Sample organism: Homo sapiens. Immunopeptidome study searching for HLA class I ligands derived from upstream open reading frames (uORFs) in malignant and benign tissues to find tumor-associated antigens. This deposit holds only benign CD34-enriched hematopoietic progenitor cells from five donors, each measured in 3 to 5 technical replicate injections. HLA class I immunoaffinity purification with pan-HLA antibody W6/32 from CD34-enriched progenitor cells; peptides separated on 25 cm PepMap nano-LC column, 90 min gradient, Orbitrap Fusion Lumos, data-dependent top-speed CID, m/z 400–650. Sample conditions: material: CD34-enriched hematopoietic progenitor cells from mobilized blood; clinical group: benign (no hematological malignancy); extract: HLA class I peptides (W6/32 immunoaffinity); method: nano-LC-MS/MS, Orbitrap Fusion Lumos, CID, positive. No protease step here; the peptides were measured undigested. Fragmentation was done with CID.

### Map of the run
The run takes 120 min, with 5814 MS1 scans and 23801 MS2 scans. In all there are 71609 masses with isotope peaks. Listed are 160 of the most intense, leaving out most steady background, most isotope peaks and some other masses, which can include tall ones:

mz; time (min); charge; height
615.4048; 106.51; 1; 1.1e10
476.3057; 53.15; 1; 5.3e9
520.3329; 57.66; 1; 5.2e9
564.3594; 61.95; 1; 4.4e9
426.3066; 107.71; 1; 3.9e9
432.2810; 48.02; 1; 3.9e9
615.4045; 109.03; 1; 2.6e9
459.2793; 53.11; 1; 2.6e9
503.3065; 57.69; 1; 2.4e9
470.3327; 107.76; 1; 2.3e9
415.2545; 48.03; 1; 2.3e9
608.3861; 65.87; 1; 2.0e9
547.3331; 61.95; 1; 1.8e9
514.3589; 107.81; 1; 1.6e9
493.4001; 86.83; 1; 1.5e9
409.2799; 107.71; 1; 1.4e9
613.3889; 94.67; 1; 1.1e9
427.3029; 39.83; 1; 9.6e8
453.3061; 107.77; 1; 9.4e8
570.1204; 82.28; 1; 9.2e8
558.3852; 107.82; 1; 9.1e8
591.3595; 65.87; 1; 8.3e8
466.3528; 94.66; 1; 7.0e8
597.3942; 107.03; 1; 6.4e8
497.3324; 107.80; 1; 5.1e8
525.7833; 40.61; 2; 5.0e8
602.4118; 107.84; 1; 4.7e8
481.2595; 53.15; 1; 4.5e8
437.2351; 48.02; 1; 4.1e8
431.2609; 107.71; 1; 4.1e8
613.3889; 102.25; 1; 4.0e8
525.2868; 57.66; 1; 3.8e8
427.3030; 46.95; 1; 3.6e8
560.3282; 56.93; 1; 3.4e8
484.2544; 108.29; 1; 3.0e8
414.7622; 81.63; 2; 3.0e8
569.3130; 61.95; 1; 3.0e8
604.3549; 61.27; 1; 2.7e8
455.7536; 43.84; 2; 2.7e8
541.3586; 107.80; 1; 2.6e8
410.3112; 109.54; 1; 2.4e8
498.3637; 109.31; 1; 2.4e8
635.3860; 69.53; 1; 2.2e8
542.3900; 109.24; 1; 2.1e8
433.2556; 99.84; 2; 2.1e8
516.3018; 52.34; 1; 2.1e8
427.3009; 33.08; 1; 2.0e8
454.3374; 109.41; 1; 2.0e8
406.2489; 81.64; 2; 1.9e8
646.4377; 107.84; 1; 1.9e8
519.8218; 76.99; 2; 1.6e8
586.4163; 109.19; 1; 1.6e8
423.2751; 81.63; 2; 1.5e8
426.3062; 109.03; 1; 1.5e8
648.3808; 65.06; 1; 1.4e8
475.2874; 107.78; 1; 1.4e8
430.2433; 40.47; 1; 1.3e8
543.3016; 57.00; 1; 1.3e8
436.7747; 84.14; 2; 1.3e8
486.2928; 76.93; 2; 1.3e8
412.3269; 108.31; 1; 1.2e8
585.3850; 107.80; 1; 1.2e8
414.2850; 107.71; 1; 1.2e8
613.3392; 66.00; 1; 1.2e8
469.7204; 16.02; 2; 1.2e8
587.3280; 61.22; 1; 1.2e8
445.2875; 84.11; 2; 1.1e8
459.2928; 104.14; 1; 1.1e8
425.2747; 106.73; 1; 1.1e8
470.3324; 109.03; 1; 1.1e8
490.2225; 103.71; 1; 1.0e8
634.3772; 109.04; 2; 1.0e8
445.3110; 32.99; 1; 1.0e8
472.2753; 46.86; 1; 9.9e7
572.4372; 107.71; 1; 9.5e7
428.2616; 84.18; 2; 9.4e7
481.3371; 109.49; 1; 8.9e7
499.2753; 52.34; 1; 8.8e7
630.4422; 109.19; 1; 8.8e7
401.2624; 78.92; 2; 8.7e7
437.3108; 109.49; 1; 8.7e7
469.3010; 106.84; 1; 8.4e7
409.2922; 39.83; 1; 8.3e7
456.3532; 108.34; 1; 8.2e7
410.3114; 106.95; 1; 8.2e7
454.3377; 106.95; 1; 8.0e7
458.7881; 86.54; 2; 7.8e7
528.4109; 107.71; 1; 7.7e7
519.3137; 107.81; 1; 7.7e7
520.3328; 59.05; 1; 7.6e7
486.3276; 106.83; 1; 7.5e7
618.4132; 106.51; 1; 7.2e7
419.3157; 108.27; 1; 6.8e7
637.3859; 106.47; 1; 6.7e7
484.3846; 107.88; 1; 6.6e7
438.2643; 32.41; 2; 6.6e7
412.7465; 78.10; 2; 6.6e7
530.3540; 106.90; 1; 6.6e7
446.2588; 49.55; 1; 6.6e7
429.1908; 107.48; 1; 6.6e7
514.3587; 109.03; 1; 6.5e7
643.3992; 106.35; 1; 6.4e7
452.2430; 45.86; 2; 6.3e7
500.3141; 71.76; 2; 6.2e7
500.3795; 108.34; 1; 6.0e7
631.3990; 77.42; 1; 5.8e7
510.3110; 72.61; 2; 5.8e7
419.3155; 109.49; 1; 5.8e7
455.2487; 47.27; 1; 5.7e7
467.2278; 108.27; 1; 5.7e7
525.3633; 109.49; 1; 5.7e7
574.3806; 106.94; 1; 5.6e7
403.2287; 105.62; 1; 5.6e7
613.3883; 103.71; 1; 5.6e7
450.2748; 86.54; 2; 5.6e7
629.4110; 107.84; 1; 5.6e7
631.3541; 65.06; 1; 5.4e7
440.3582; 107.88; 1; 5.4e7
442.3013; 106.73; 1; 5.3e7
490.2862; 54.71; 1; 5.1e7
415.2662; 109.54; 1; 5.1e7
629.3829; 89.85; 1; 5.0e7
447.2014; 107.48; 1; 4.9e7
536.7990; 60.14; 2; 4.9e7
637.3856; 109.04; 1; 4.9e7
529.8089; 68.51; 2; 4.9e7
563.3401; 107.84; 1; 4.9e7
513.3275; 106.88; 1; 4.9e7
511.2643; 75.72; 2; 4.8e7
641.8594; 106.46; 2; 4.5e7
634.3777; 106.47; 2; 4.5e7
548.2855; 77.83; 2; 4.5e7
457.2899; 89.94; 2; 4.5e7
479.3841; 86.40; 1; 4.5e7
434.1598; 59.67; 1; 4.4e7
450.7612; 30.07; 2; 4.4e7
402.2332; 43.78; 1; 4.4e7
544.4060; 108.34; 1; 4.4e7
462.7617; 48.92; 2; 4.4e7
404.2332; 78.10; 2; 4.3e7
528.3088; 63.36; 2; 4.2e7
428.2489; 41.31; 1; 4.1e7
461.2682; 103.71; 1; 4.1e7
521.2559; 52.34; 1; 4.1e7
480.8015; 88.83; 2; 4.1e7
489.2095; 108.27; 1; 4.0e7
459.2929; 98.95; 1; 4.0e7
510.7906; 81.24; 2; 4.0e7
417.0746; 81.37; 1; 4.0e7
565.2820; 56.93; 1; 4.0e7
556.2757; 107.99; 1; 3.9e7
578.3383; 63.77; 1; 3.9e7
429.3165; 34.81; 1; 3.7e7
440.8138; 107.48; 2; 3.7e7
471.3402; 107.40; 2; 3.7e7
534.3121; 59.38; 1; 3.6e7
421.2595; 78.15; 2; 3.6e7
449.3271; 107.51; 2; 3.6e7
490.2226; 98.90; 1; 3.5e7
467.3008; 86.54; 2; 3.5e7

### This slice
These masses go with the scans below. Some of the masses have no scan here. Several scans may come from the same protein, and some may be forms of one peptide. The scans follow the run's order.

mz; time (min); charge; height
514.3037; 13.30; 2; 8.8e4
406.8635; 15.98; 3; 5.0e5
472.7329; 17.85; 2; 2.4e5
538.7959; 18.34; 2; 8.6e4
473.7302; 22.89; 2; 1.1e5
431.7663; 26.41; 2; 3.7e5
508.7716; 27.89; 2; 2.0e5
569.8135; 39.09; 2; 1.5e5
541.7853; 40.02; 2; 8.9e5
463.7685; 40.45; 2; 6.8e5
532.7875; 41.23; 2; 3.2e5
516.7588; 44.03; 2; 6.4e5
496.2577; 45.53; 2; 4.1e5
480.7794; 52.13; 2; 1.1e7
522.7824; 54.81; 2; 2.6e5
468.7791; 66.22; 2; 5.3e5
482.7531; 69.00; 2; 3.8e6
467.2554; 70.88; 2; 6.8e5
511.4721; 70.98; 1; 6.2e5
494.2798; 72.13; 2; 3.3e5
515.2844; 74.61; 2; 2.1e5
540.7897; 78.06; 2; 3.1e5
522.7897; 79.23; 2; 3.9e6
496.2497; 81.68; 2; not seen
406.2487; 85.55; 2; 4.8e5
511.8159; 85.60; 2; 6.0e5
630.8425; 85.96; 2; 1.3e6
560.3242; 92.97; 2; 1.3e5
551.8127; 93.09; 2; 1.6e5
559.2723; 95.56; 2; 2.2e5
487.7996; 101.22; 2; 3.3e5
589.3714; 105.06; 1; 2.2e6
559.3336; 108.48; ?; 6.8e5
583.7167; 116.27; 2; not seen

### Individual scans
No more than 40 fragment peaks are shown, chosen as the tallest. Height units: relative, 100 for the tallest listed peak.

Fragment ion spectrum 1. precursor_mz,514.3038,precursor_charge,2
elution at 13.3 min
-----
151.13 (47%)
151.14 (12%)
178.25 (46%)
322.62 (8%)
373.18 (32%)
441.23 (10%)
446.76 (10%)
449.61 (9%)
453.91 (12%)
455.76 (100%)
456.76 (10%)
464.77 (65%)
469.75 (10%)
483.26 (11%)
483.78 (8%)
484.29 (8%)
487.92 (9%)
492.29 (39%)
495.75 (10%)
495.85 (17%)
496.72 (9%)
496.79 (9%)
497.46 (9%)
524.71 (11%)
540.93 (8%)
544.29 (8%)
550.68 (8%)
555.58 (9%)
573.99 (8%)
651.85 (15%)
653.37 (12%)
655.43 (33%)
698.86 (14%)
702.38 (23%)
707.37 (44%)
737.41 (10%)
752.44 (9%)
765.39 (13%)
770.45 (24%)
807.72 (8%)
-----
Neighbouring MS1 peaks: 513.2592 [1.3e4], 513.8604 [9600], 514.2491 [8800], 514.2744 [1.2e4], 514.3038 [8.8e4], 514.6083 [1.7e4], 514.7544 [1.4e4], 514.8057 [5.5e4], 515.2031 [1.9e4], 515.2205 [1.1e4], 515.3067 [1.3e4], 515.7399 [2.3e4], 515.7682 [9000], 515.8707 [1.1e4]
Sequence: TRDGRPVKV [high]
Protein: N-acylglucosamine 2-epimerase (RENBP, P51606)
Labelled peaks:
b3 373.18
b8-H2O++ 446.76
b8++ 455.76
y6 655.43
y7-H2O 752.44
b7-NH3 765.39
y7 770.45

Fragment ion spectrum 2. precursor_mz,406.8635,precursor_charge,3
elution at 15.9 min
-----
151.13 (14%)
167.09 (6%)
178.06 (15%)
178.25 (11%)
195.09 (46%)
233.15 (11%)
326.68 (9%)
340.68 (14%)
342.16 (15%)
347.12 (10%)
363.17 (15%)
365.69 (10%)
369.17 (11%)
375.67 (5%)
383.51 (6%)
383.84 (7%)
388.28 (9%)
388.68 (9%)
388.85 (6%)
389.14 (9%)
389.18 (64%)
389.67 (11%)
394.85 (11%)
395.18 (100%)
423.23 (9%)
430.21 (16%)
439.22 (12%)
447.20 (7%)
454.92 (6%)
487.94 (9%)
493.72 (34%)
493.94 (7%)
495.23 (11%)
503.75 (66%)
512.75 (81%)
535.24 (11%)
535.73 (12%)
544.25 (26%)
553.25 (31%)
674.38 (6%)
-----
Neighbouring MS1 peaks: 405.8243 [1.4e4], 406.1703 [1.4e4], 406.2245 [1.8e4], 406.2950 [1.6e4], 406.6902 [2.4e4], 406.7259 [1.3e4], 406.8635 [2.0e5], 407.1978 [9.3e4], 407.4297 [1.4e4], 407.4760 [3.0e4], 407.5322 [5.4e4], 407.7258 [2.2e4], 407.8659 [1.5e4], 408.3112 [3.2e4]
Sequence: GHFGGANHAHTL [high]
Protein: EF-hand and coiled-coil domain-containing protein 1 (EFCC1, Q9HA90)
Labelled peaks:
a2 167.09
b2 195.09
y2 233.15
b3 342.16
b8++ 389.67
y4-H2O 423.23
y9-H2O++ 430.21
y9++ 439.22
b10++ 493.72
y10-H2O++ 503.75
y10++ 512.75
b11-H2O++ 535.24
b11-NH3++ 535.73
b11++ 544.25

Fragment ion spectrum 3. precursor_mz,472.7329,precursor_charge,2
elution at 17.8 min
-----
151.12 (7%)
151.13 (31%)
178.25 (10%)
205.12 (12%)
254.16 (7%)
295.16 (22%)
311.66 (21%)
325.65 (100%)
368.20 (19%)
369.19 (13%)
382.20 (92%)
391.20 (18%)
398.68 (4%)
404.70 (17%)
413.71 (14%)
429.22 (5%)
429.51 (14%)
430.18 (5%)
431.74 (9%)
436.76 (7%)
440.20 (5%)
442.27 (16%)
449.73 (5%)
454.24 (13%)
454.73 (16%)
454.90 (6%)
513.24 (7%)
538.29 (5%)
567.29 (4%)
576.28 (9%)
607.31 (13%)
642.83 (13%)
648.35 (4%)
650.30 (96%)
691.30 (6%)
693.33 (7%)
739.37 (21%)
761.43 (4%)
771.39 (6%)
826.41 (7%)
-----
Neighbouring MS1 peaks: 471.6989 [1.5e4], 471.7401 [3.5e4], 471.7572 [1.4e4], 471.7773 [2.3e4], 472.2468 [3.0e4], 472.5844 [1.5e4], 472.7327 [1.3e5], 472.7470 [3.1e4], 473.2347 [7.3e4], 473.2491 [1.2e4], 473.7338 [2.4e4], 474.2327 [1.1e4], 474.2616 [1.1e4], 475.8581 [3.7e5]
Sequence: RPDSGHLY [very high]
Protein: Ribosomal protein S6 kinase alpha-1 (RPS6KA1, Q15418)
Labelled peaks:
b2 254.16
y2 295.16
b6++ 325.65
b3 369.19
b7++ 382.20
b5 513.24
y5 576.28
b6 650.30
y6 691.30

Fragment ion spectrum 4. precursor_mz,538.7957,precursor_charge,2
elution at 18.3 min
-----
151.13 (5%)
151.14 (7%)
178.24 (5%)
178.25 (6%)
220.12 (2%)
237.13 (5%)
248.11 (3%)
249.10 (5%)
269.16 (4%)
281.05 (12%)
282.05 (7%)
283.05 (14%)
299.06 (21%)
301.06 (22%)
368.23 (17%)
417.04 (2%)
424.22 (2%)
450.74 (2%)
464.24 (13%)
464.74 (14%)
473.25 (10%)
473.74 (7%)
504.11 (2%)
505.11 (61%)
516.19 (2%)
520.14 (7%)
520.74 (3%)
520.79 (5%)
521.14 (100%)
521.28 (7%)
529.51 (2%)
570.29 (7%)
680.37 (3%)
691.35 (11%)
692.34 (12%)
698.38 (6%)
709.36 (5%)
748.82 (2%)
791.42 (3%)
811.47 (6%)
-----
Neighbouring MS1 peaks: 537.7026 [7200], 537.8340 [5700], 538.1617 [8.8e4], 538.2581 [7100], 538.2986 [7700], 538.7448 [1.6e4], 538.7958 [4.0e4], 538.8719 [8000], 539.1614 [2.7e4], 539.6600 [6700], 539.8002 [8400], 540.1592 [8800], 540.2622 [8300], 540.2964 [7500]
Sequence: QHIKSDVHL [very high]
Protein: Helicase-like transcription factor (HLTF, Q14527)
Labelled peaks:
b2-H2O 248.11
b2-NH3 249.10
y2 269.16
y3 368.23
b8-H2O++ 464.24
b8-NH3++ 464.74
b8++ 473.25
y5 570.29
y6-H2O 680.37
b6-H2O 691.35
b6-NH3 692.34
y6 698.38
b6 709.36
y7 811.47

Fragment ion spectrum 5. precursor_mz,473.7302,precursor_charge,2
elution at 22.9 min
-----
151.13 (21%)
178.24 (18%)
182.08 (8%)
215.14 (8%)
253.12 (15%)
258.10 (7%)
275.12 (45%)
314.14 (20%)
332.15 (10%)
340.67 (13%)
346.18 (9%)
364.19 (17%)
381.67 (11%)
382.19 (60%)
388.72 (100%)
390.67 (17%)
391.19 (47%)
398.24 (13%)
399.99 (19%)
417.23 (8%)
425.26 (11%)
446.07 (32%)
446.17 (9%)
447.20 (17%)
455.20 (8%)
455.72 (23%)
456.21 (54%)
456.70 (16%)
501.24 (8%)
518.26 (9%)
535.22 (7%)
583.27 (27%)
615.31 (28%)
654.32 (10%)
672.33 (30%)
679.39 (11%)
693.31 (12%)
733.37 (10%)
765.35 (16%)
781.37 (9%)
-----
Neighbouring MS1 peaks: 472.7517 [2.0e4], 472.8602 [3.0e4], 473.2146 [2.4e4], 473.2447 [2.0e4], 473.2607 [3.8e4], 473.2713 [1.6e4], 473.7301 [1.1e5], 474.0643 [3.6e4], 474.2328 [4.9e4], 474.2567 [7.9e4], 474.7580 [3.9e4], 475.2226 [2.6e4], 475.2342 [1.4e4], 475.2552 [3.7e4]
Sequence: HHGPPGPTF [very high]
Protein: Leucine zipper putative tumor suppressor 2 (LZTS2, Q9BRK4)
Labelled peaks:
b2 275.12
b3-H2O 314.14
b3 332.15
b7++ 340.67
y3-H2O 346.18
y3 364.19
b8-H2O++ 382.19
b8++ 391.19
y5 518.26
b6 583.27
y6 615.31
y7-H2O 654.32
y7 672.33
b8 781.37

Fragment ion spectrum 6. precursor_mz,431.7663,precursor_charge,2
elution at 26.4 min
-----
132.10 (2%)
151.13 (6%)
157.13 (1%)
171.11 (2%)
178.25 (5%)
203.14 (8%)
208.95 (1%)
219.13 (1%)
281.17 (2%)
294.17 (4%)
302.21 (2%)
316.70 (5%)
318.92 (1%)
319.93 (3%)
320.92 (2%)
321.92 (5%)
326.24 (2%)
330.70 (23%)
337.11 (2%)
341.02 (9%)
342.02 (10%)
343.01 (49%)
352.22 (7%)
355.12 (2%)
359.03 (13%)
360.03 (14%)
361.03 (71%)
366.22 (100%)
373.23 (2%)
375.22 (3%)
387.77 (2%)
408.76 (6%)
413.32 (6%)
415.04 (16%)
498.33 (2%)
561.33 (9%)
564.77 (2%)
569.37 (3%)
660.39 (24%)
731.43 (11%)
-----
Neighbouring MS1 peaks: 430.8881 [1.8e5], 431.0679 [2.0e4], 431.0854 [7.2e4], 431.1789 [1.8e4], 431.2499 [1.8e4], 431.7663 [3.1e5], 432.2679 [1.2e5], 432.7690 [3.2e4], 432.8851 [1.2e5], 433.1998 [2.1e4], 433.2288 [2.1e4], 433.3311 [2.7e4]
Sequence: HRAPVVAI [very high]
Protein: Lethal(2) giant larvae protein homolog 1 (LLGL1, Q15334)
Labelled peaks:
y1 132.10
internal VA 171.11
y2 203.14
b5++ 281.17
b2 294.17
y3 302.21
b6++ 330.70
b7++ 366.22
y5 498.33
b5 561.33
y6 569.37
b6 660.39
b7 731.43

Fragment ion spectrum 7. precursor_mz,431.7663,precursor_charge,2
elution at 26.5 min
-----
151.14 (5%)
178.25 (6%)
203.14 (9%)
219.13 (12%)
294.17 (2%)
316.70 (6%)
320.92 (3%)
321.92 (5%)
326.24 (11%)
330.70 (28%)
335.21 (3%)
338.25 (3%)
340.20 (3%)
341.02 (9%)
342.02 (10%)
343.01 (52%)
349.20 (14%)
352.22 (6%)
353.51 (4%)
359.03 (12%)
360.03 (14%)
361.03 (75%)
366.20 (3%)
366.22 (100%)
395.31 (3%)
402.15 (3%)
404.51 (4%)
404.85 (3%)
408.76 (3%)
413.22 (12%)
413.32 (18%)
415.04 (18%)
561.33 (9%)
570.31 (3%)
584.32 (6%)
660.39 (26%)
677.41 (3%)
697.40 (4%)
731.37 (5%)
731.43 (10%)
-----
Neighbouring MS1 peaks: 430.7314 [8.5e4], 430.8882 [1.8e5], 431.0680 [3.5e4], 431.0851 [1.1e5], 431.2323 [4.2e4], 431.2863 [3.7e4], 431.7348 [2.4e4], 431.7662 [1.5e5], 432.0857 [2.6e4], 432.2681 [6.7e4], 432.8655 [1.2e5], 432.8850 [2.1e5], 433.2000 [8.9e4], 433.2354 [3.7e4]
Same precursor as scan 6 and at about the same time. The peaks in common include that scan's b2, b5, b6, b6++, b7, b7++ and y2.
Sequence: HRAPVVAI [very high]
Protein: Lethal(2) giant larvae protein homolog 1 (LLGL1, Q15334)
Labelled peaks:
y2 203.14
b2 294.17
b6++ 330.70
b7++ 366.22
b5 561.33
b6 660.39
b7 731.43

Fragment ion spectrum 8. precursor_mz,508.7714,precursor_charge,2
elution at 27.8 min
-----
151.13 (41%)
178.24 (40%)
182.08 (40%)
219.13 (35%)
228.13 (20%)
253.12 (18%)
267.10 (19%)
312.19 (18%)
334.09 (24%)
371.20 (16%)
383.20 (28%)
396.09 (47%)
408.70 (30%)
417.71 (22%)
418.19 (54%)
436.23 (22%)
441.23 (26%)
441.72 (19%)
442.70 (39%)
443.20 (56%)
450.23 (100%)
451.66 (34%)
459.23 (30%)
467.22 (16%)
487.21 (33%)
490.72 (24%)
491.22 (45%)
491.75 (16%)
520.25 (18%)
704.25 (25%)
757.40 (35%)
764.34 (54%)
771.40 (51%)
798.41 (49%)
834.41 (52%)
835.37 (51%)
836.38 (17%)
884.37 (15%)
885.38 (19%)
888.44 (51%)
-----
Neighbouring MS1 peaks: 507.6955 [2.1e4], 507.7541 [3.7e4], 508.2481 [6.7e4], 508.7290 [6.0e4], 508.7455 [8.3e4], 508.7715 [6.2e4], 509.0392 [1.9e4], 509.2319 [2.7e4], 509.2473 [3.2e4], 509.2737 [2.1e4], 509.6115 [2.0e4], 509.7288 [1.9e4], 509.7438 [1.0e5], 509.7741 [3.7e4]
Sequence: KMFQVHQV [very high]
Protein: Ubiquitin-associated domain-containing protein 2 (UBAC2, Q8NBM4)
Labelled peaks:
y2-H2O 228.13
y3 383.20
b7-H2O++ 441.23
b7-NH3++ 441.72
b7++ 450.23
y6 757.40
b6 771.40
y7 888.44

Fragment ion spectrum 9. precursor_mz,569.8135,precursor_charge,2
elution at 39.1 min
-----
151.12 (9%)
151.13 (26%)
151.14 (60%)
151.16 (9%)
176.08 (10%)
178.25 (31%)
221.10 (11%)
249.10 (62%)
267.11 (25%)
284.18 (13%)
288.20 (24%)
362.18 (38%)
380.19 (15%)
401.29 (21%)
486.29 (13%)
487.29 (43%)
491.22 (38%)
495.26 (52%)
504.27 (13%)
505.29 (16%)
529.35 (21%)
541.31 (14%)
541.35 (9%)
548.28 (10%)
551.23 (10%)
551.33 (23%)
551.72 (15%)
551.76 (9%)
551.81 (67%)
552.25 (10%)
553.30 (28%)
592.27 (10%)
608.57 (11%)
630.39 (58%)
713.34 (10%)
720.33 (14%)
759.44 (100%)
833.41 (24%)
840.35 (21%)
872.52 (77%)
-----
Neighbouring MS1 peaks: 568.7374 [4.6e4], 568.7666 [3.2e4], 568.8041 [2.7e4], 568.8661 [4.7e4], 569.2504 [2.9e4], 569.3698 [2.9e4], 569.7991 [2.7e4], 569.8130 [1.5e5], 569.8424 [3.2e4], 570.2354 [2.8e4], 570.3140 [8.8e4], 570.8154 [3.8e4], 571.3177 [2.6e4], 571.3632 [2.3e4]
Sequence: EHIETQIRL [very high]
Protein: EF-hand and coiled-coil domain-containing protein 1 (EFCC1, Q9HA90)
Labelled peaks:
b2-H2O 249.10
b2 267.11
y2 288.20
b3-H2O 362.18
b3 380.19
y3 401.29
b4-H2O 491.22
b8-H2O++ 495.26
b8++ 504.27
y8++ 505.29
y4 529.35
b5-H2O 592.27
y5 630.39
b6-H2O 720.33
y6 759.44
b7-H2O 833.41
y7 872.52

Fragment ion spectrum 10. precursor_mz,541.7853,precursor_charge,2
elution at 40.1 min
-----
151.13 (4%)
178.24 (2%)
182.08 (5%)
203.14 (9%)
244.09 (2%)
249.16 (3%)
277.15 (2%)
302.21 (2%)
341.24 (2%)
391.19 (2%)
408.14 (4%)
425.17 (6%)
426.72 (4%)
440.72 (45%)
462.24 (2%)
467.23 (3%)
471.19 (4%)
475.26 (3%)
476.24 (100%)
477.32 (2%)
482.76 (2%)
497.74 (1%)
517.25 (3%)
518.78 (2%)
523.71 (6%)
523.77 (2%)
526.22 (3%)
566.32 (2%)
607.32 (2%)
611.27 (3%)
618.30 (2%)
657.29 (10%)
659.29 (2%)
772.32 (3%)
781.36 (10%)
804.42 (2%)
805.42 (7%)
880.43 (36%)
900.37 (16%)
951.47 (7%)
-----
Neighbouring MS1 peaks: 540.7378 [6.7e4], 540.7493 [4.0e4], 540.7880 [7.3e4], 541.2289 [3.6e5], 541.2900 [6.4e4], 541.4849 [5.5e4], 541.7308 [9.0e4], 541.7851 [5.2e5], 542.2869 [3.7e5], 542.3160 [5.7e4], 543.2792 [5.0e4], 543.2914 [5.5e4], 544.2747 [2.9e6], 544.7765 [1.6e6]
Sequence: HHEITYVAL [very high]
Protein: eIF-2-alpha kinase GCN2 (EIF2AK4, Q9P2K8)
Labelled peaks:
y2 203.14
y3 302.21
b6++ 391.19
b7++ 440.72
b8-H2O++ 467.23
b8++ 476.24
b4 517.25
y5 566.32
b5 618.30
b6 781.36
b7 880.43
b8 951.47
Probable co-eluting peptide: M[Oxidation]PPESVDQY (2+), giving y1 182.08, y3 425.17, b4 471.19, y5 611.27, b6 657.29, b7 772.32, b8 900.37

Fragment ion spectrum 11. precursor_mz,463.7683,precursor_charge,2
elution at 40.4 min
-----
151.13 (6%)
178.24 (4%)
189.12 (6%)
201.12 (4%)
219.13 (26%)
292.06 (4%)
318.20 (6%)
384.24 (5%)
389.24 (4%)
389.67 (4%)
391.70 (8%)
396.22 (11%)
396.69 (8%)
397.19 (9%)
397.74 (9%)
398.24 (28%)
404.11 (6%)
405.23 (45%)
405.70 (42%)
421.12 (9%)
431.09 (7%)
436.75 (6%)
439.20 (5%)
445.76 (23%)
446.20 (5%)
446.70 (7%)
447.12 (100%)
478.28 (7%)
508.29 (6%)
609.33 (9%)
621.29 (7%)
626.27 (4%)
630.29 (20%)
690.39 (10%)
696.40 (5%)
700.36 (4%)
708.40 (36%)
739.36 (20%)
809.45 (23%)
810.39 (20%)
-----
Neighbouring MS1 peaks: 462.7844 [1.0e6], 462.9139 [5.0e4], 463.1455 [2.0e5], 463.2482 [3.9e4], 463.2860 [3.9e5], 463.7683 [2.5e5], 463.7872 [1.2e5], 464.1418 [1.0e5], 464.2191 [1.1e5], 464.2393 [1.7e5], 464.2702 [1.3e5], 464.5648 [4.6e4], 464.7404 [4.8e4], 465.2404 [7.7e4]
Sequence: SHLVATVTV [very high]
Protein: Nuclear pore membrane glycoprotein 210 (NUP210, Q8TEM1)
Labelled peaks:
y2-H2O 201.12
y2 219.13
y3 318.20
b8-H2O++ 396.22
b8++ 405.23
b5 508.29
b6 609.33
b7-H2O 690.39
b7 708.40
b8 809.45

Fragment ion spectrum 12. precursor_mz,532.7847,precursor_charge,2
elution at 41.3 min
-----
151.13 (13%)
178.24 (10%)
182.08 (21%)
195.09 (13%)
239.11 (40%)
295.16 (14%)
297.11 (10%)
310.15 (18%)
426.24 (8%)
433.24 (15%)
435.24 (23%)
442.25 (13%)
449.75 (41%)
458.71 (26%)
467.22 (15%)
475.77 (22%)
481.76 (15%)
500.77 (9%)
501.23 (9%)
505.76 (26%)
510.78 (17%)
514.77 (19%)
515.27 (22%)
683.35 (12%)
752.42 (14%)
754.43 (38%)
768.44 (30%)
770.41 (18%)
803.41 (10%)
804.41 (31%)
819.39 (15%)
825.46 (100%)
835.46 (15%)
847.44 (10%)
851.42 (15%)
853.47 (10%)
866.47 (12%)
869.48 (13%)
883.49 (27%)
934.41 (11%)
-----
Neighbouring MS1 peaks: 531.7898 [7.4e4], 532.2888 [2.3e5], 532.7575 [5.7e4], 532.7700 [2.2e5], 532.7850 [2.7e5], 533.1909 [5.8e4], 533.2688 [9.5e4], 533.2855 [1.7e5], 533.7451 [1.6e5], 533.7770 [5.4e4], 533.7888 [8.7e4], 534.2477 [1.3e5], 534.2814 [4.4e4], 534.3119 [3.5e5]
Sequence: NPTKSLELY [very high]
Protein: 3',5'-cyclic-AMP phosphodiesterase 4B (PDE4B, Q07343)
Labelled peaks:
y1 182.08
y2 295.16
b8-H2O++ 433.24
b8++ 442.25
y8++ 475.77
y6 752.42
b7 770.41
y7-H2O 835.46
y7 853.47
b8-NH3 866.47
b8 883.49

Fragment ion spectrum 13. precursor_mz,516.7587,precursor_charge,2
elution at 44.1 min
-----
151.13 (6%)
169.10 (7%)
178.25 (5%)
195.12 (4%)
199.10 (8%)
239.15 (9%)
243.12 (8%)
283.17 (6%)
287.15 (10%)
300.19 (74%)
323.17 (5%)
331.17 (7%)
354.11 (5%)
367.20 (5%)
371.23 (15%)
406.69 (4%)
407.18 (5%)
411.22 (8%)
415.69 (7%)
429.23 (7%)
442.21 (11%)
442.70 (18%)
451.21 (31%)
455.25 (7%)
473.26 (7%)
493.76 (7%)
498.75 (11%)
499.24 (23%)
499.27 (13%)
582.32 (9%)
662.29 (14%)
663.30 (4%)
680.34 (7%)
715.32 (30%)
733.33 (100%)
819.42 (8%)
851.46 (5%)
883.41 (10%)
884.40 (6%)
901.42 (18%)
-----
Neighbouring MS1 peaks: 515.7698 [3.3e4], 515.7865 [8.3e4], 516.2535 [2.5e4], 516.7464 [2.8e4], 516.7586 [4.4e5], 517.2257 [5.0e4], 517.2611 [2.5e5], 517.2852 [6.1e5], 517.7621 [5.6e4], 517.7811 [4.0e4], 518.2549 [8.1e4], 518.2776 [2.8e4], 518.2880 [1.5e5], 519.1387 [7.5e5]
Sequence: ERDFNAPAL [very high]
Protein: Flt3-interacting zinc finger protein 1 (FIZ1, Q96SL8)
Labelled peaks:
internal AP 169.10
y3 300.19
y4 371.23
b7-H2O++ 406.69
b7-NH3++ 407.18
b7++ 415.69
b8-H2O++ 442.21
b8-NH3++ 442.70
b8++ 451.21
b5 662.29
b6-H2O 715.32
b6 733.33
b8-H2O 883.41
b8 901.42

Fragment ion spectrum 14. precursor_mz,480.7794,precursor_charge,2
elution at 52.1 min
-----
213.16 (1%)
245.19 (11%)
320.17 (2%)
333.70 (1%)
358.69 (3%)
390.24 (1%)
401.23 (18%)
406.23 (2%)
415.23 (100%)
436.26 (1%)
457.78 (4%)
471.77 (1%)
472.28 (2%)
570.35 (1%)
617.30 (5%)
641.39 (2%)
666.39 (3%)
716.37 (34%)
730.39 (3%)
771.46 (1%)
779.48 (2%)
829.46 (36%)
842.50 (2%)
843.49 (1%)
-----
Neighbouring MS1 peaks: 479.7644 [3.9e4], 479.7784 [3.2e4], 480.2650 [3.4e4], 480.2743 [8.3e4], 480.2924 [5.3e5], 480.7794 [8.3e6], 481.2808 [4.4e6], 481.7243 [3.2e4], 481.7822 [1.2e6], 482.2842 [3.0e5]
Sequence: YRAPEVLL [moderate]; else YRAPEVIL [very low]
The sequence fits with Ile and with Leu.
Protein: Cyclin-dependent kinase 6 (CDK6, Q00534) (or a close relative)
Labelled peaks (first sequence):
internal VL 213.16
y2 245.19
b2 320.17
b6++ 358.69
y7-H2O++ 390.24
b7-H2O++ 406.23
b7++ 415.23
precursor-H2O++ 471.77
y5 570.35
b5 617.30
y6 641.39
b6 716.37
y7-H2O 779.48
b7 829.46

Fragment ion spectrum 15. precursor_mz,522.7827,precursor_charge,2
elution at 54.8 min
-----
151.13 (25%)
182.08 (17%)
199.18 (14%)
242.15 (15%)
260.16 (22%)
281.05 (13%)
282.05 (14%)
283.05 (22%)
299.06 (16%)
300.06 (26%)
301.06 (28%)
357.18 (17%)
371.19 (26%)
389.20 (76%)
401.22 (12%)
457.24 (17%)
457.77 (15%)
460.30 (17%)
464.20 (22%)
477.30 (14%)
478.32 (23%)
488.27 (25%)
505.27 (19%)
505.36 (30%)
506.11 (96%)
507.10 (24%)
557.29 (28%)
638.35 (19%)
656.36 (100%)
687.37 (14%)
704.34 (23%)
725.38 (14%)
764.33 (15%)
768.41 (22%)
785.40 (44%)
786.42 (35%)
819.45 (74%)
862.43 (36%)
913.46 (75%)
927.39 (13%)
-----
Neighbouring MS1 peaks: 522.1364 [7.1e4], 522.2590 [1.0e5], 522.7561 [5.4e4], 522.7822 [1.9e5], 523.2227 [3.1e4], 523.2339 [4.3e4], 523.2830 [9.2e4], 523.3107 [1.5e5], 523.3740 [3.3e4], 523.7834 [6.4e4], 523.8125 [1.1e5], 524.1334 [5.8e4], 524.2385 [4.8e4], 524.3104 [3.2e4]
Sequence: VLQDTVEQL [very high]
Protein: Methionine--tRNA ligase, cytoplasmic (MARS1, P56192)
Labelled peaks:
y2 260.16
y3-H2O 371.19
y3 389.20
y4 488.27
b5 557.29
b6-H2O 638.35
b6 656.36
y6 704.34
b7 785.40
b8 913.46
Probable co-eluting peptide: GLADPSALTQA (2+), giving b3 242.15, b4 357.18, y7 687.37, b8 725.38

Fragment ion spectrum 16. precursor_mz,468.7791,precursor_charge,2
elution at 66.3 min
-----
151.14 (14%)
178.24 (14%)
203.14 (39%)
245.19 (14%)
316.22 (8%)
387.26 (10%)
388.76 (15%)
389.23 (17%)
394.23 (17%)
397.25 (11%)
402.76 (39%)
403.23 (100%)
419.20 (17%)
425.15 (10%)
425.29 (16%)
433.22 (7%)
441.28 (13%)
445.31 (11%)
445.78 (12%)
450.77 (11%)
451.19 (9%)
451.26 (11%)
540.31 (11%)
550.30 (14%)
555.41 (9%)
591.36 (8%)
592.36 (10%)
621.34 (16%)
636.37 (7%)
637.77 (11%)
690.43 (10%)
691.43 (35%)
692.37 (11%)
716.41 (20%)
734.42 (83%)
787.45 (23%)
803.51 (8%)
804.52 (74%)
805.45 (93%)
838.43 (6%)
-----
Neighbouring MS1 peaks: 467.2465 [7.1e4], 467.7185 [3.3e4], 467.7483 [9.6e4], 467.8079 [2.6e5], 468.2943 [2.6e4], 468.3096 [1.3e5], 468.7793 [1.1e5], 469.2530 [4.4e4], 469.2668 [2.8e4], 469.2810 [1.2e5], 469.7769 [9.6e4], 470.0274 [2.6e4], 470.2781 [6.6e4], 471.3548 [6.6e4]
Sequence: EHLGLALAL [very high]
Protein: GTP-binding protein 2 (GTPBP2, Q9BX10) (or a close relative)
Labelled peaks:
y2 203.14
y3 316.22
y4 387.26
b8-H2O++ 394.23
b8++ 403.23
b4-H2O 419.20
b5 550.30
b6 621.34
b7-H2O 716.41
b7 734.42
b8-H2O 787.45
b8 805.45

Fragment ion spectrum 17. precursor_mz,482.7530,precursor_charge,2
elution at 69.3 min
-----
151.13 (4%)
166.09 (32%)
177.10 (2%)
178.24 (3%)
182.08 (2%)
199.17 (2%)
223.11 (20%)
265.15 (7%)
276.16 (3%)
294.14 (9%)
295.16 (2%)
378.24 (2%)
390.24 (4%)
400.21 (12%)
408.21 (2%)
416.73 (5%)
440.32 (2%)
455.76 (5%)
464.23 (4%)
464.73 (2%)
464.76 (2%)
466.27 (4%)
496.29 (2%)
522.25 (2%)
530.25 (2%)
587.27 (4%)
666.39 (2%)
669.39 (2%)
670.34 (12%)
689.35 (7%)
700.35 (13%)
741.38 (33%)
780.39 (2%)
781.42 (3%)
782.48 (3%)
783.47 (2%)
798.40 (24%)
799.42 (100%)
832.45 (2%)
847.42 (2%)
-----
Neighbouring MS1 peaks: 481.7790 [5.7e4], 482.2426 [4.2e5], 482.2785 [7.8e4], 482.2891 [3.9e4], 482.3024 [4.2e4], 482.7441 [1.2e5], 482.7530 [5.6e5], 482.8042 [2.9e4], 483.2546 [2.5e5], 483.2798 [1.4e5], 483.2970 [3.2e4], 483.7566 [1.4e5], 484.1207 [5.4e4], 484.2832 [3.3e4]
Sequence: ALTDEGLVF [high]; else TPSSDVLVF [very low]
More than one sequence is compatible with the scan.
Protein: E3 ubiquitin-protein ligase HERC2 (HERC2, O95714)
Labelled peaks (first sequence):
y1 166.09
y2 265.15
y3 378.24
b6 587.27
b7 700.35
b8 799.42

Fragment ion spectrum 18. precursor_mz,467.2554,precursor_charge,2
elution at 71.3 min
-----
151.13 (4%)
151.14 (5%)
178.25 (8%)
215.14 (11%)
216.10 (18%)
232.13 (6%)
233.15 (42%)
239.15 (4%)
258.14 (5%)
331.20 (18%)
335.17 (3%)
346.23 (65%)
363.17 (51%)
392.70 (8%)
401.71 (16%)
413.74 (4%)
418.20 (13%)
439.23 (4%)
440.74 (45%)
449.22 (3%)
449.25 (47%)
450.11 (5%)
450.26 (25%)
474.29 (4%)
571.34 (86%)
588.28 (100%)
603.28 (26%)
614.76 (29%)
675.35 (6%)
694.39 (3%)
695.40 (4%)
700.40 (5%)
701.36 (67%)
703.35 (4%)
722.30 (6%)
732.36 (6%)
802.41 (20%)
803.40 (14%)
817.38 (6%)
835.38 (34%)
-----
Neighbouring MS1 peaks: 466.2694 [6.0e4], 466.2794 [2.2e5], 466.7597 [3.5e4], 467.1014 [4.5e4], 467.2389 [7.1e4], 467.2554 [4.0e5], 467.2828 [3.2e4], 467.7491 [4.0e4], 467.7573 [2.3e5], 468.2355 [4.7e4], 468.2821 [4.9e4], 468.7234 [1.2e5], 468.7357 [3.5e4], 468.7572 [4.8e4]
Sequence: SQFPGAITL [very high]
Protein: Esterase OVCA2 (OVCA2, Q8WZ82)
Labelled peaks:
y2-H2O 215.14
b2 216.10
y2 233.15
a3 335.17
y3 346.23
b3 363.17
y5 474.29
y6 571.34
b6 588.28
y7-H2O 700.40
b7 701.36
b8 802.41

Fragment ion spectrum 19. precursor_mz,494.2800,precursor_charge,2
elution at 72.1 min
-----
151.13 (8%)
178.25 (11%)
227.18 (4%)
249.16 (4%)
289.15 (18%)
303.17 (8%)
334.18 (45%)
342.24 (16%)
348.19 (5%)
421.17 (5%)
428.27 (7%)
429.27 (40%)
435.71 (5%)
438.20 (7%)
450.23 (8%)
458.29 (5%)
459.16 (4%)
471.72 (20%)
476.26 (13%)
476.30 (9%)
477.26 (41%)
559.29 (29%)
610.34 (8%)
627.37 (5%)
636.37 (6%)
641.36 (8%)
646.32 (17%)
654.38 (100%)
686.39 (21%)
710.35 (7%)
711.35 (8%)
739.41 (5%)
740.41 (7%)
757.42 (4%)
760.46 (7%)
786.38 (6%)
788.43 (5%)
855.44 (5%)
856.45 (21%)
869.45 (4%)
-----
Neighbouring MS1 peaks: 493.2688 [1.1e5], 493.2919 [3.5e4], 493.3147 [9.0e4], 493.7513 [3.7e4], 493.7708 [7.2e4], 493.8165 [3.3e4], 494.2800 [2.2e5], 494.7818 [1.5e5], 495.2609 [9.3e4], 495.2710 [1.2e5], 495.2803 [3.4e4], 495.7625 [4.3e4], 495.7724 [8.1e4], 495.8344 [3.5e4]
Sequence: GLYPQSPLL [very high]
Protein: E3 ubiquitin-protein ligase HERC2 (HERC2, O95714) (or a close relative)
Labelled peaks:
y2-H2O 227.18
b3 334.18
y3 342.24
y4 429.27
b5 559.29
y6-H2O 636.37
b6 646.32
y6 654.38
b8 856.45

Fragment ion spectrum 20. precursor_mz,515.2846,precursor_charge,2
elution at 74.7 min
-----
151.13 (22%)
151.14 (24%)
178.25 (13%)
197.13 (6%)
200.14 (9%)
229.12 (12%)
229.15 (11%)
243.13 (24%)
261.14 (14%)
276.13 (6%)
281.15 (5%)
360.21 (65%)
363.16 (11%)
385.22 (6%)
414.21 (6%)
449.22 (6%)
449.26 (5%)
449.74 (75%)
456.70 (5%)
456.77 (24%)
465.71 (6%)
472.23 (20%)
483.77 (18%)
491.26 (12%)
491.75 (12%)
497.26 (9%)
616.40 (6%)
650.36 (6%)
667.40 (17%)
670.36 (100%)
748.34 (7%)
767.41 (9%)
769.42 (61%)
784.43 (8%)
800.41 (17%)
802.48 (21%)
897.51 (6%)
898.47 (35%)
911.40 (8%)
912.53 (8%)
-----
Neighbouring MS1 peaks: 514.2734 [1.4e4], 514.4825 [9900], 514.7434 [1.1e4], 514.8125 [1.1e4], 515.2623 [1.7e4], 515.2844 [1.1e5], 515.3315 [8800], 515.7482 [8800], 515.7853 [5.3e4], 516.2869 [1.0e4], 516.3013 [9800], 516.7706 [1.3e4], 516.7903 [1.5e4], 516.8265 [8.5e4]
Sequence: FQSPPIVEL [very high]
Protein: Engulfment and cell motility protein 2 (ELMO2, Q96JJ3)
Labelled peaks:
internal VE 229.12
y2-H2O 243.13
y2 261.14
b2 276.13
y3 360.21
b3 363.16
y6 667.40
b6 670.36
b7 769.42
b8 898.47
Probable co-eluting peptide: NLWSLVAKV (2+), giving b3 414.21, y6 616.40, b7 784.43, y7 802.48, b8 912.53

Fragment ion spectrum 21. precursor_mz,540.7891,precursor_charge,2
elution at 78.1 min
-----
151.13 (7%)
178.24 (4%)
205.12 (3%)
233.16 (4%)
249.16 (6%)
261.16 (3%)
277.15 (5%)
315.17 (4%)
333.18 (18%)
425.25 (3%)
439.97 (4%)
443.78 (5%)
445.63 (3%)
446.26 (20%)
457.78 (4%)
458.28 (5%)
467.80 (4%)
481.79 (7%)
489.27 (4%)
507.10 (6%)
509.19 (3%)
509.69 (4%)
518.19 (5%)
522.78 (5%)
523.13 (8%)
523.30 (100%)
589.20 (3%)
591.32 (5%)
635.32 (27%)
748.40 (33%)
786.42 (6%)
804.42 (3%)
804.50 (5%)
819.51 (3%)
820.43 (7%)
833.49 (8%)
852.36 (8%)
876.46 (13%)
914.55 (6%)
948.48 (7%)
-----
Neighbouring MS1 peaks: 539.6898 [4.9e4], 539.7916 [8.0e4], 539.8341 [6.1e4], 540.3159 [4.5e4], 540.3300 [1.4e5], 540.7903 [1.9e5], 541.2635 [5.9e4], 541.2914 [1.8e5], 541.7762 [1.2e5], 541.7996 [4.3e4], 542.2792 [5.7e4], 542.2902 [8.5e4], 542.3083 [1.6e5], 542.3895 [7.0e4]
Sequence: YLPNFIQSV [very high]
Protein: Phosphoglucomutase-like protein 5 (PGM5, Q15124)
Labelled peaks:
y2 205.12
a2 249.16
b2 277.15
y3-H2O 315.17
y3 333.18
y4 446.26
b5 635.32
b6 748.40
y7-H2O 786.42
y7 804.42
b7 876.46

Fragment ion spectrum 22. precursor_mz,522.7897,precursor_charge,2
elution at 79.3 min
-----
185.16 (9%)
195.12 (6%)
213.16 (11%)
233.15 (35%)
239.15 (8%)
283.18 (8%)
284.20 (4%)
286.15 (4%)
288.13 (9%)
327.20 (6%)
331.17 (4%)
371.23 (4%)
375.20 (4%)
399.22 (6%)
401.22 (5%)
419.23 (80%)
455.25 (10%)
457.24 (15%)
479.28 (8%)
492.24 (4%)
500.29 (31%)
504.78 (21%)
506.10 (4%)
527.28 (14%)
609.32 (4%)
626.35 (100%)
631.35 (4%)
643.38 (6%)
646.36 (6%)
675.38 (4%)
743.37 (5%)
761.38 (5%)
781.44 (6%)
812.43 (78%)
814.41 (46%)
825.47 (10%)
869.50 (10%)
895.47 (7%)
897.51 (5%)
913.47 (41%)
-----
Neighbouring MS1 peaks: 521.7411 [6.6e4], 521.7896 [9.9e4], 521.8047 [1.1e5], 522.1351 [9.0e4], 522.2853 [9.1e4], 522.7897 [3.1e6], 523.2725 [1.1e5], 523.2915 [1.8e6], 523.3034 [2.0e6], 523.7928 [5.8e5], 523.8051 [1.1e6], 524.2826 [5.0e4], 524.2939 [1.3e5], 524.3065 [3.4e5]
Sequence: VLADQVWTL [very high]
Protein: N-glycosylase/DNA lyase (OGG1, O15527)
Labelled peaks:
a2 185.16
b2 213.16
y2 233.15
b3 284.20
internal VW 286.15
internal WT 288.13
a4 371.23
b4 399.22
y3-H2O 401.22
y3 419.23
y4-H2O 500.29
b5 527.28
b6-NH3 609.32
b6 626.35
y5 646.36
y6-H2O 743.37
y6 761.38
b7 812.43
y7-H2O 814.41
b8-H2O 895.47
b8 913.47

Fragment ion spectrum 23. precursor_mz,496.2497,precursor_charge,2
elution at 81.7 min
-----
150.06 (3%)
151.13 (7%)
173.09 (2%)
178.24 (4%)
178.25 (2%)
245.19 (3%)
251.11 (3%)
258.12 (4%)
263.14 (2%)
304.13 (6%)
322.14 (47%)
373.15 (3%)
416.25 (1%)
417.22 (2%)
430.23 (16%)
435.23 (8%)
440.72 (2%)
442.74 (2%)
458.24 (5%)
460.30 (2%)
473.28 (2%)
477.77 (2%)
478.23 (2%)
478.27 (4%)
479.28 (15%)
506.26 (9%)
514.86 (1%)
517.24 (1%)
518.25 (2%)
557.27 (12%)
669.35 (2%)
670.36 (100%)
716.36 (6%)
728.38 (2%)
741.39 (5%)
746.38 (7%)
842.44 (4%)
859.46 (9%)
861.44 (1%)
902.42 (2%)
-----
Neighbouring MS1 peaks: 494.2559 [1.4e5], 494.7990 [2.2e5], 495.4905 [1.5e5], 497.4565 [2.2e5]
Sequence: AWDIAIATM [very high]
Protein: Peptidyl-prolyl cis-trans isomerase FKBP4 (FKBP4, Q02790)
Labelled peaks:
y1 150.06
internal AT 173.09
y2 251.11
b2 258.12
y3-H2O 304.13
y3 322.14
b3 373.15
y4-H2O 417.22
y4 435.23
y5 506.26
b5 557.27
b6 670.36
y7-H2O 716.36
b7 741.39
b8 842.44

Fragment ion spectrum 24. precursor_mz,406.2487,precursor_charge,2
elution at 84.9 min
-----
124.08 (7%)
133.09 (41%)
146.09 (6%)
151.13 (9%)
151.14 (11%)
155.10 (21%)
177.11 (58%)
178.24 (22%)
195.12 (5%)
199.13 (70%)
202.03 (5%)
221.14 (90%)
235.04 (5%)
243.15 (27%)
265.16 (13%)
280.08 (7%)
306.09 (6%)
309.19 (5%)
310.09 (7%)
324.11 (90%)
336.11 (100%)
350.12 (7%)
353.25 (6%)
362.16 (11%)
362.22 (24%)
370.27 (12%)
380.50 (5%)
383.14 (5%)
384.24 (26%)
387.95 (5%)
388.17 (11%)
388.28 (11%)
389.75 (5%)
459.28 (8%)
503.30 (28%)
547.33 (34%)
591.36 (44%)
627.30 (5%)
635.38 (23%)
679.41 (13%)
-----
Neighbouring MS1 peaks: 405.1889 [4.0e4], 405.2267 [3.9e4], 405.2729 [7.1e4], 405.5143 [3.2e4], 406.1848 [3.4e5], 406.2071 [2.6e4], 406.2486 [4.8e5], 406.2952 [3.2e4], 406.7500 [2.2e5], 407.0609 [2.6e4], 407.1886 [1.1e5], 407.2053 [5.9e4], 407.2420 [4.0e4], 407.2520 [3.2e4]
Sequence: unassigned

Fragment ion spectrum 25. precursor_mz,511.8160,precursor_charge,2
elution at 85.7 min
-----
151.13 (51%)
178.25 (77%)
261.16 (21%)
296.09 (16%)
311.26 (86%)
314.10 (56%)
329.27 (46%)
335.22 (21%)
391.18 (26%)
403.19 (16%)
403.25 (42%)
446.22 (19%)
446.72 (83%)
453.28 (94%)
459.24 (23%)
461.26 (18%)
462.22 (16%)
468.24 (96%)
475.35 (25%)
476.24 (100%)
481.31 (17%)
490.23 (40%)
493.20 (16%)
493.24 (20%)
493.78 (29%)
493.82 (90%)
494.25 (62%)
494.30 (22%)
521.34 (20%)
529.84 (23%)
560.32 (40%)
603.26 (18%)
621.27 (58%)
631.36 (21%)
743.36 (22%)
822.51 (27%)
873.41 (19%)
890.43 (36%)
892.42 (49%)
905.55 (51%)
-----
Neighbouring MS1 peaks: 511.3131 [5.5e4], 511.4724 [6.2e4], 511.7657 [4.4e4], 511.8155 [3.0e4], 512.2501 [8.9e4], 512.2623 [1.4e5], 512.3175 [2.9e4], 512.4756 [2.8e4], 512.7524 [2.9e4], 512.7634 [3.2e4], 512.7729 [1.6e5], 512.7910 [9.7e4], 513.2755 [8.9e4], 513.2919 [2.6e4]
Sequence: SLVEIILHV [high]
Protein: 26S proteasome non-ATPase regulatory subunit 13 (PSMD13, Q9UNM6)
Labelled peaks:
b8++ 453.28
y4 481.31
y7 822.51
b8 905.55

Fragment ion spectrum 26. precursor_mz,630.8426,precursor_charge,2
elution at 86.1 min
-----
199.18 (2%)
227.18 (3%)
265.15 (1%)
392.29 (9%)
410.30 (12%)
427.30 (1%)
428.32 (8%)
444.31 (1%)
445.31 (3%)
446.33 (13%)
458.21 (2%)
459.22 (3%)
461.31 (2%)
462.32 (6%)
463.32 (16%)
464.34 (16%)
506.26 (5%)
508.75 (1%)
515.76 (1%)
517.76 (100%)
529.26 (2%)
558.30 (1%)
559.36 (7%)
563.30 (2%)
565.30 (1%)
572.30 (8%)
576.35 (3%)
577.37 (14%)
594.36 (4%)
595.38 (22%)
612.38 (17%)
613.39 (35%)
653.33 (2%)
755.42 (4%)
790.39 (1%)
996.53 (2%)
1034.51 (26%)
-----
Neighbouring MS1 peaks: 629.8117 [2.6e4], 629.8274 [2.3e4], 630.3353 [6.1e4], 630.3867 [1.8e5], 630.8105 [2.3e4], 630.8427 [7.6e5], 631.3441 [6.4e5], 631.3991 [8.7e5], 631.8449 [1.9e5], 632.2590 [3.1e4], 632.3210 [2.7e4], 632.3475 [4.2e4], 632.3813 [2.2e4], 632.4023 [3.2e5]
Sequence: LLPFHFPGSFV [very high]
Protein: Protein THEMIS2 (THEMIS2, Q5TEJ8)
Labelled peaks:
a2 199.18
b2 227.18
y2 265.15
y5 506.26
y9-H2O++ 508.75
y9++ 517.76
internal PFHF 529.26
b10-H2O++ 563.30
y10-H2O++ 565.30
b10++ 572.30
y6 653.33
b6 755.42
y7 790.39
b9 996.53
y9 1034.51

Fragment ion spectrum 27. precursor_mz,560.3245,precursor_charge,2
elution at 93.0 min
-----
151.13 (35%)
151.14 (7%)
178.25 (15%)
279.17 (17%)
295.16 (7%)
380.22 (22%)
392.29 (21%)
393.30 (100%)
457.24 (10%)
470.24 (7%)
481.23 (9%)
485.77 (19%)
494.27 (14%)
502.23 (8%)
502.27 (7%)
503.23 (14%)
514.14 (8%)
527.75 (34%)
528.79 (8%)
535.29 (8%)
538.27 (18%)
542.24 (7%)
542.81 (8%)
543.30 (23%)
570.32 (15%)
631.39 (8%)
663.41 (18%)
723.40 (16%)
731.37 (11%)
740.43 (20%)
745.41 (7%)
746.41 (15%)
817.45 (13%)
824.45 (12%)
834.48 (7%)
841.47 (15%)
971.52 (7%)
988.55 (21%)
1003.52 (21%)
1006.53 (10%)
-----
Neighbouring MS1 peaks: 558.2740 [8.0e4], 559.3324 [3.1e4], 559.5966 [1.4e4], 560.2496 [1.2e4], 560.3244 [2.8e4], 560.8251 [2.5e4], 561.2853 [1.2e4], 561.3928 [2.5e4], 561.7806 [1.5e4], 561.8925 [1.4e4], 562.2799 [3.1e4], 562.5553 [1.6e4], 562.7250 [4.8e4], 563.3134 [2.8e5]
Sequence: TLAGNLGLTFL [high]
Protein: N-acetylmuramoyl-L-alanine amidase (PGLYRP2, Q96PD5)
Labelled peaks:
y2 279.17
y3 380.22
b5 457.24
b6 570.32
y6 663.41
b8-NH3 723.40
b8 740.43
y8-NH3 817.45
b9-NH3 824.45
y8 834.48
b9 841.47
b10-NH3 971.52
b10 988.55

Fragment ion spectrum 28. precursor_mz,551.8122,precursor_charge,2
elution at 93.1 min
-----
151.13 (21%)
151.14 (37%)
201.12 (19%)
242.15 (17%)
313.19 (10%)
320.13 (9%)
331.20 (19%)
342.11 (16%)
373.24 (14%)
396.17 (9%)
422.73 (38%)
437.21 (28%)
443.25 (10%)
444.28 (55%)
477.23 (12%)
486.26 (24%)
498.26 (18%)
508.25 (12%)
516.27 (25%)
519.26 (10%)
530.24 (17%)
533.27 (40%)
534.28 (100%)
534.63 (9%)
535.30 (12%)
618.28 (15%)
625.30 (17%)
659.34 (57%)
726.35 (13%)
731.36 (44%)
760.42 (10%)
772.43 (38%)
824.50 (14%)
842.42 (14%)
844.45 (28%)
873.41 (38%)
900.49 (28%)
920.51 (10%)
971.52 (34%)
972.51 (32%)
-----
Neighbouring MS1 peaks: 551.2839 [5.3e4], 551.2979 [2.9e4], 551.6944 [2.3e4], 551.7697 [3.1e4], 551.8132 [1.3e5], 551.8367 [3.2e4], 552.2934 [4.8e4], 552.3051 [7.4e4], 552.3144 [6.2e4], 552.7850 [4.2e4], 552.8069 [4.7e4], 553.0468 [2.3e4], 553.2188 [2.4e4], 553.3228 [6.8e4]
Sequence: LLMDSVIQAL [high]
Protein: N-acetylmuramoyl-L-alanine amidase (PGLYRP2, Q96PD5)
Labelled peaks:
y3-H2O 313.19
y3 331.20
y4 444.28
b6 659.34
b7 772.43
b8 900.49
b9 971.52
y9-NH3 972.51
Probable co-eluting peptide: M[Oxidation]LDEILLQL (2+), giving y3 373.24, b5 618.28, b6 731.36, b7 844.45

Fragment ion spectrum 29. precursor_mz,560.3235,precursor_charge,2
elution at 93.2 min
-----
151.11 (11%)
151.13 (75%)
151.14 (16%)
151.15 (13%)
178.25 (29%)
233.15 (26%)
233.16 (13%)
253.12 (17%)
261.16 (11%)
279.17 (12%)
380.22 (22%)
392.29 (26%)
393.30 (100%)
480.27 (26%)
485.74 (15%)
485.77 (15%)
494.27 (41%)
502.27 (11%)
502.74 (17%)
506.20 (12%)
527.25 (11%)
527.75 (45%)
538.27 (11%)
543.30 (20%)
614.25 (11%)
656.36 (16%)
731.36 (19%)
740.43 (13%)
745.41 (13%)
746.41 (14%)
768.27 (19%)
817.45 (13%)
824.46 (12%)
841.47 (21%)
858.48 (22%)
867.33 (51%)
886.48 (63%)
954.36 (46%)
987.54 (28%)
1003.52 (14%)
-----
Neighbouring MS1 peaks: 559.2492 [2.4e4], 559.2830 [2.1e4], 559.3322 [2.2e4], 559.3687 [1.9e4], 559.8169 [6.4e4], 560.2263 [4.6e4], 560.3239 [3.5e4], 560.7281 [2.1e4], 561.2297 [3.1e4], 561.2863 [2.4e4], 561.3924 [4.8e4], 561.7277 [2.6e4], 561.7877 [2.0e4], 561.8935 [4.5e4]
The same precursor as scan 27 and at about the same time. Recurring here: that scan's b8, b9, y2 and y3.
Sequence: TLAGNLGLTFL [low]
Protein: N-acetylmuramoyl-L-alanine amidase (PGLYRP2, Q96PD5), if the peptide is right
Labelled peaks:
y2-H2O 261.16
y2 279.17
y3 380.22
b8 740.43
y8-NH3 817.45
b9-NH3 824.46
b9 841.47

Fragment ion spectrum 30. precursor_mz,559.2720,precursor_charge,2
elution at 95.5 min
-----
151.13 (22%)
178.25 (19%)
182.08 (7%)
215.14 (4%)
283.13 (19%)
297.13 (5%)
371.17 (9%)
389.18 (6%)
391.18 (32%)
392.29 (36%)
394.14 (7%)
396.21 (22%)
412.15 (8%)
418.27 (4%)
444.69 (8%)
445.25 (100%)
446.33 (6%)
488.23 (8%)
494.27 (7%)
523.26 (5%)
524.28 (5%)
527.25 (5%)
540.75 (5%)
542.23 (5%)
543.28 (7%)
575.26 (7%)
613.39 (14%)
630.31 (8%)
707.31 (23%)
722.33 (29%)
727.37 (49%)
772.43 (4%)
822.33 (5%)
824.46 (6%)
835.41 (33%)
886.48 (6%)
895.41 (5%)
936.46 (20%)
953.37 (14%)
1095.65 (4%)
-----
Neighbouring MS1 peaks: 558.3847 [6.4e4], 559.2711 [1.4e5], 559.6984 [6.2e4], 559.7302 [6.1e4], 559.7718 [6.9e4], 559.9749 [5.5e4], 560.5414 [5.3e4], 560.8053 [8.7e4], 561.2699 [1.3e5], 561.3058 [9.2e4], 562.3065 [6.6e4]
Sequence: FGWPSFITY [very high]
Protein: Nuclear pore membrane glycoprotein 210 (NUP210, Q8TEM1)
Labelled peaks:
y1 182.08
internal IT 215.14
y2 283.13
b3 391.18
y3 396.21
internal PSFI 445.25
b4 488.23
y4 543.28
b5 575.26
y5 630.31
b6 722.33
y6 727.37
b7 835.41
b8 936.46

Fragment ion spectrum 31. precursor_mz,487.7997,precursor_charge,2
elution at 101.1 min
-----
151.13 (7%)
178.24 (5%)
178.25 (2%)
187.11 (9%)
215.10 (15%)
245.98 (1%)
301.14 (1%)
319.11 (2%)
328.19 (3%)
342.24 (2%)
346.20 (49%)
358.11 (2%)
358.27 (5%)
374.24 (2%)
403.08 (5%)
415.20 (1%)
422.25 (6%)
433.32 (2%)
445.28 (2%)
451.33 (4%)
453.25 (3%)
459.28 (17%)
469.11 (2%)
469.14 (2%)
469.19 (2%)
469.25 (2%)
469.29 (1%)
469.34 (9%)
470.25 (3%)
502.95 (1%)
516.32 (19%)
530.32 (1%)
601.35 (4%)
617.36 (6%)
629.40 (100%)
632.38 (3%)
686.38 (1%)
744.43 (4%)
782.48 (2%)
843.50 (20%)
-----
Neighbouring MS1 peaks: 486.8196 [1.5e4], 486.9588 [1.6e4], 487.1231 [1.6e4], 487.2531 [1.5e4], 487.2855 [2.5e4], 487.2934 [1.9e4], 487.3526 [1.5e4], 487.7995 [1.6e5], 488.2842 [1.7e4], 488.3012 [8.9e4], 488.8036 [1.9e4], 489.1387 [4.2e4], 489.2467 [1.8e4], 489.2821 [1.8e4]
Sequence: FLIAALDVL [very high]
Protein: Ubiquitin carboxyl-terminal hydrolase 22 (USP22, Q9UPT9) (or a close relative)
Labelled peaks:
internal DV-CO 187.11
internal DV 215.10
y3-H2O 328.19
y3 346.20
b3 374.24
b4 445.28
y4 459.28
b5 516.32
y5 530.32
y6 601.35
b6 629.40
b7 744.43
b8 843.50

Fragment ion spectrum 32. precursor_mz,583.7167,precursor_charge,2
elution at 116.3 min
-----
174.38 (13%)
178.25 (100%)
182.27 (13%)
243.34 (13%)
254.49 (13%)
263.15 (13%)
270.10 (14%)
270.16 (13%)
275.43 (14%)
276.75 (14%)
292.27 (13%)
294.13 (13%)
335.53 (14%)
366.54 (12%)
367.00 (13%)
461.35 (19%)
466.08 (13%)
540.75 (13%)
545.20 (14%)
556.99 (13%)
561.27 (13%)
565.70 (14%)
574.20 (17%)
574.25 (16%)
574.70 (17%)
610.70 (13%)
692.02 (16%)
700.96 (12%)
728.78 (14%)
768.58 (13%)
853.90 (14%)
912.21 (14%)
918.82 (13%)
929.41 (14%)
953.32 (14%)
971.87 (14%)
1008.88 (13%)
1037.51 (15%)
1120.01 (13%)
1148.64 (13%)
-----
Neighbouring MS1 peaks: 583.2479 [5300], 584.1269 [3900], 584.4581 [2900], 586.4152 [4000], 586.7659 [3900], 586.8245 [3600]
Sequence: unknown

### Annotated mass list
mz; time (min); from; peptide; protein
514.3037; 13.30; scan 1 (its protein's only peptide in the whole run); TRDGRPVKV; RENBP (rests on one peptide)
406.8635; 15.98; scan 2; GHFGGANHAHTL; EFCC1
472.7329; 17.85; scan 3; RPDSGHLY; RPS6KA1
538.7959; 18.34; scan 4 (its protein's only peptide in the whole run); QHIKSDVHL; HLTF (rests on one peptide)
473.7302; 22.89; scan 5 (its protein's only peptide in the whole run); HHGPPGPTF; LZTS2 (rests on one peptide)
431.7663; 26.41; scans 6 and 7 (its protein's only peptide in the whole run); HRAPVVAI; LLGL1 (rests on one peptide)
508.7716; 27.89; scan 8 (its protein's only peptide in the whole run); KMFQVHQV; UBAC2 (rests on one peptide)
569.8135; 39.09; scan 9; EHIETQIRL; EFCC1
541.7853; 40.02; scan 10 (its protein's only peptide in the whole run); HHEITYVAL; EIF2AK4 (rests on one peptide)
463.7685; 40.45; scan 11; SHLVATVTV; NUP210
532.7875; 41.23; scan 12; NPTKSLELY; PDE4B
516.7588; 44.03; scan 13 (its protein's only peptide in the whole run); ERDFNAPAL; FIZ1 (rests on one peptide)
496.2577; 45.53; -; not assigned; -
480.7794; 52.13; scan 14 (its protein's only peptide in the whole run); YRAPEVLL (I or L uncertain); CDK6 (or a close relative) (rests on one peptide)
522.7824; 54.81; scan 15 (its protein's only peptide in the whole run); VLQDTVEQL; MARS1 (rests on one peptide)
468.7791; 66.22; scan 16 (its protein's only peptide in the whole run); EHLGLALAL; GTPBP2 (or a close relative) (rests on one peptide)
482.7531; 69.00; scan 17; ALTDEGLVF; HERC2
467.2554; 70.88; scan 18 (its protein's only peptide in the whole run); SQFPGAITL; OVCA2 (rests on one peptide)
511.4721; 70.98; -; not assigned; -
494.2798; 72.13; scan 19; GLYPQSPLL; HERC2 (or a close relative)
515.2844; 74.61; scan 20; FQSPPIVEL; ELMO2
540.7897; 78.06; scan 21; YLPNFIQSV; PGM5
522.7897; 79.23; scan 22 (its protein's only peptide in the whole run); VLADQVWTL; OGG1 (rests on one peptide)
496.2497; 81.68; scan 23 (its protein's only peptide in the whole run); AWDIAIATM; FKBP4 (rests on one peptide)
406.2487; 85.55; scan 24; not assigned; -
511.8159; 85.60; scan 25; SLVEIILHV; PSMD13
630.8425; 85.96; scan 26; LLPFHFPGSFV; THEMIS2
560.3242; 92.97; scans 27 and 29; TLAGNLGLTFL; PGLYRP2
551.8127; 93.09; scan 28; LLMDSVIQAL; PGLYRP2
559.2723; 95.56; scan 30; FGWPSFITY; NUP210
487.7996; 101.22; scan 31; FLIAALDVL; USP22 (or a close relative)
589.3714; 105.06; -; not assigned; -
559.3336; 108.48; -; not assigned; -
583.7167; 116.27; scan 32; not assigned; -

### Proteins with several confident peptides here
- Scans 2 and 9: 2 peptides of EF-hand and coiled-coil domain-containing protein 1 (EFCC1, Q9HA90). These scans cover residues 168-176 and 442-453 of its 598 residues.
- Scans 11 and 30: 2 peptides of Nuclear pore membrane glycoprotein 210 (NUP210, Q8TEM1). These scans cover residues 491-499 and 1739-1747 of its 1887 residues.
- Scans 17 and 19: 2 peptides of E3 ubiquitin-protein ligase HERC2 (HERC2, O95714). These scans cover residues 1628-1636 and 3167-3175 of its 4834 residues. 1 of the peptides could also come from a close relative.
- Scans 27 and 28: 2 peptides of N-acetylmuramoyl-L-alanine amidase (PGLYRP2, Q96PD5). These scans cover residues 25-34 and 222-232 of its 576 residues. Scan 29 may belong here too.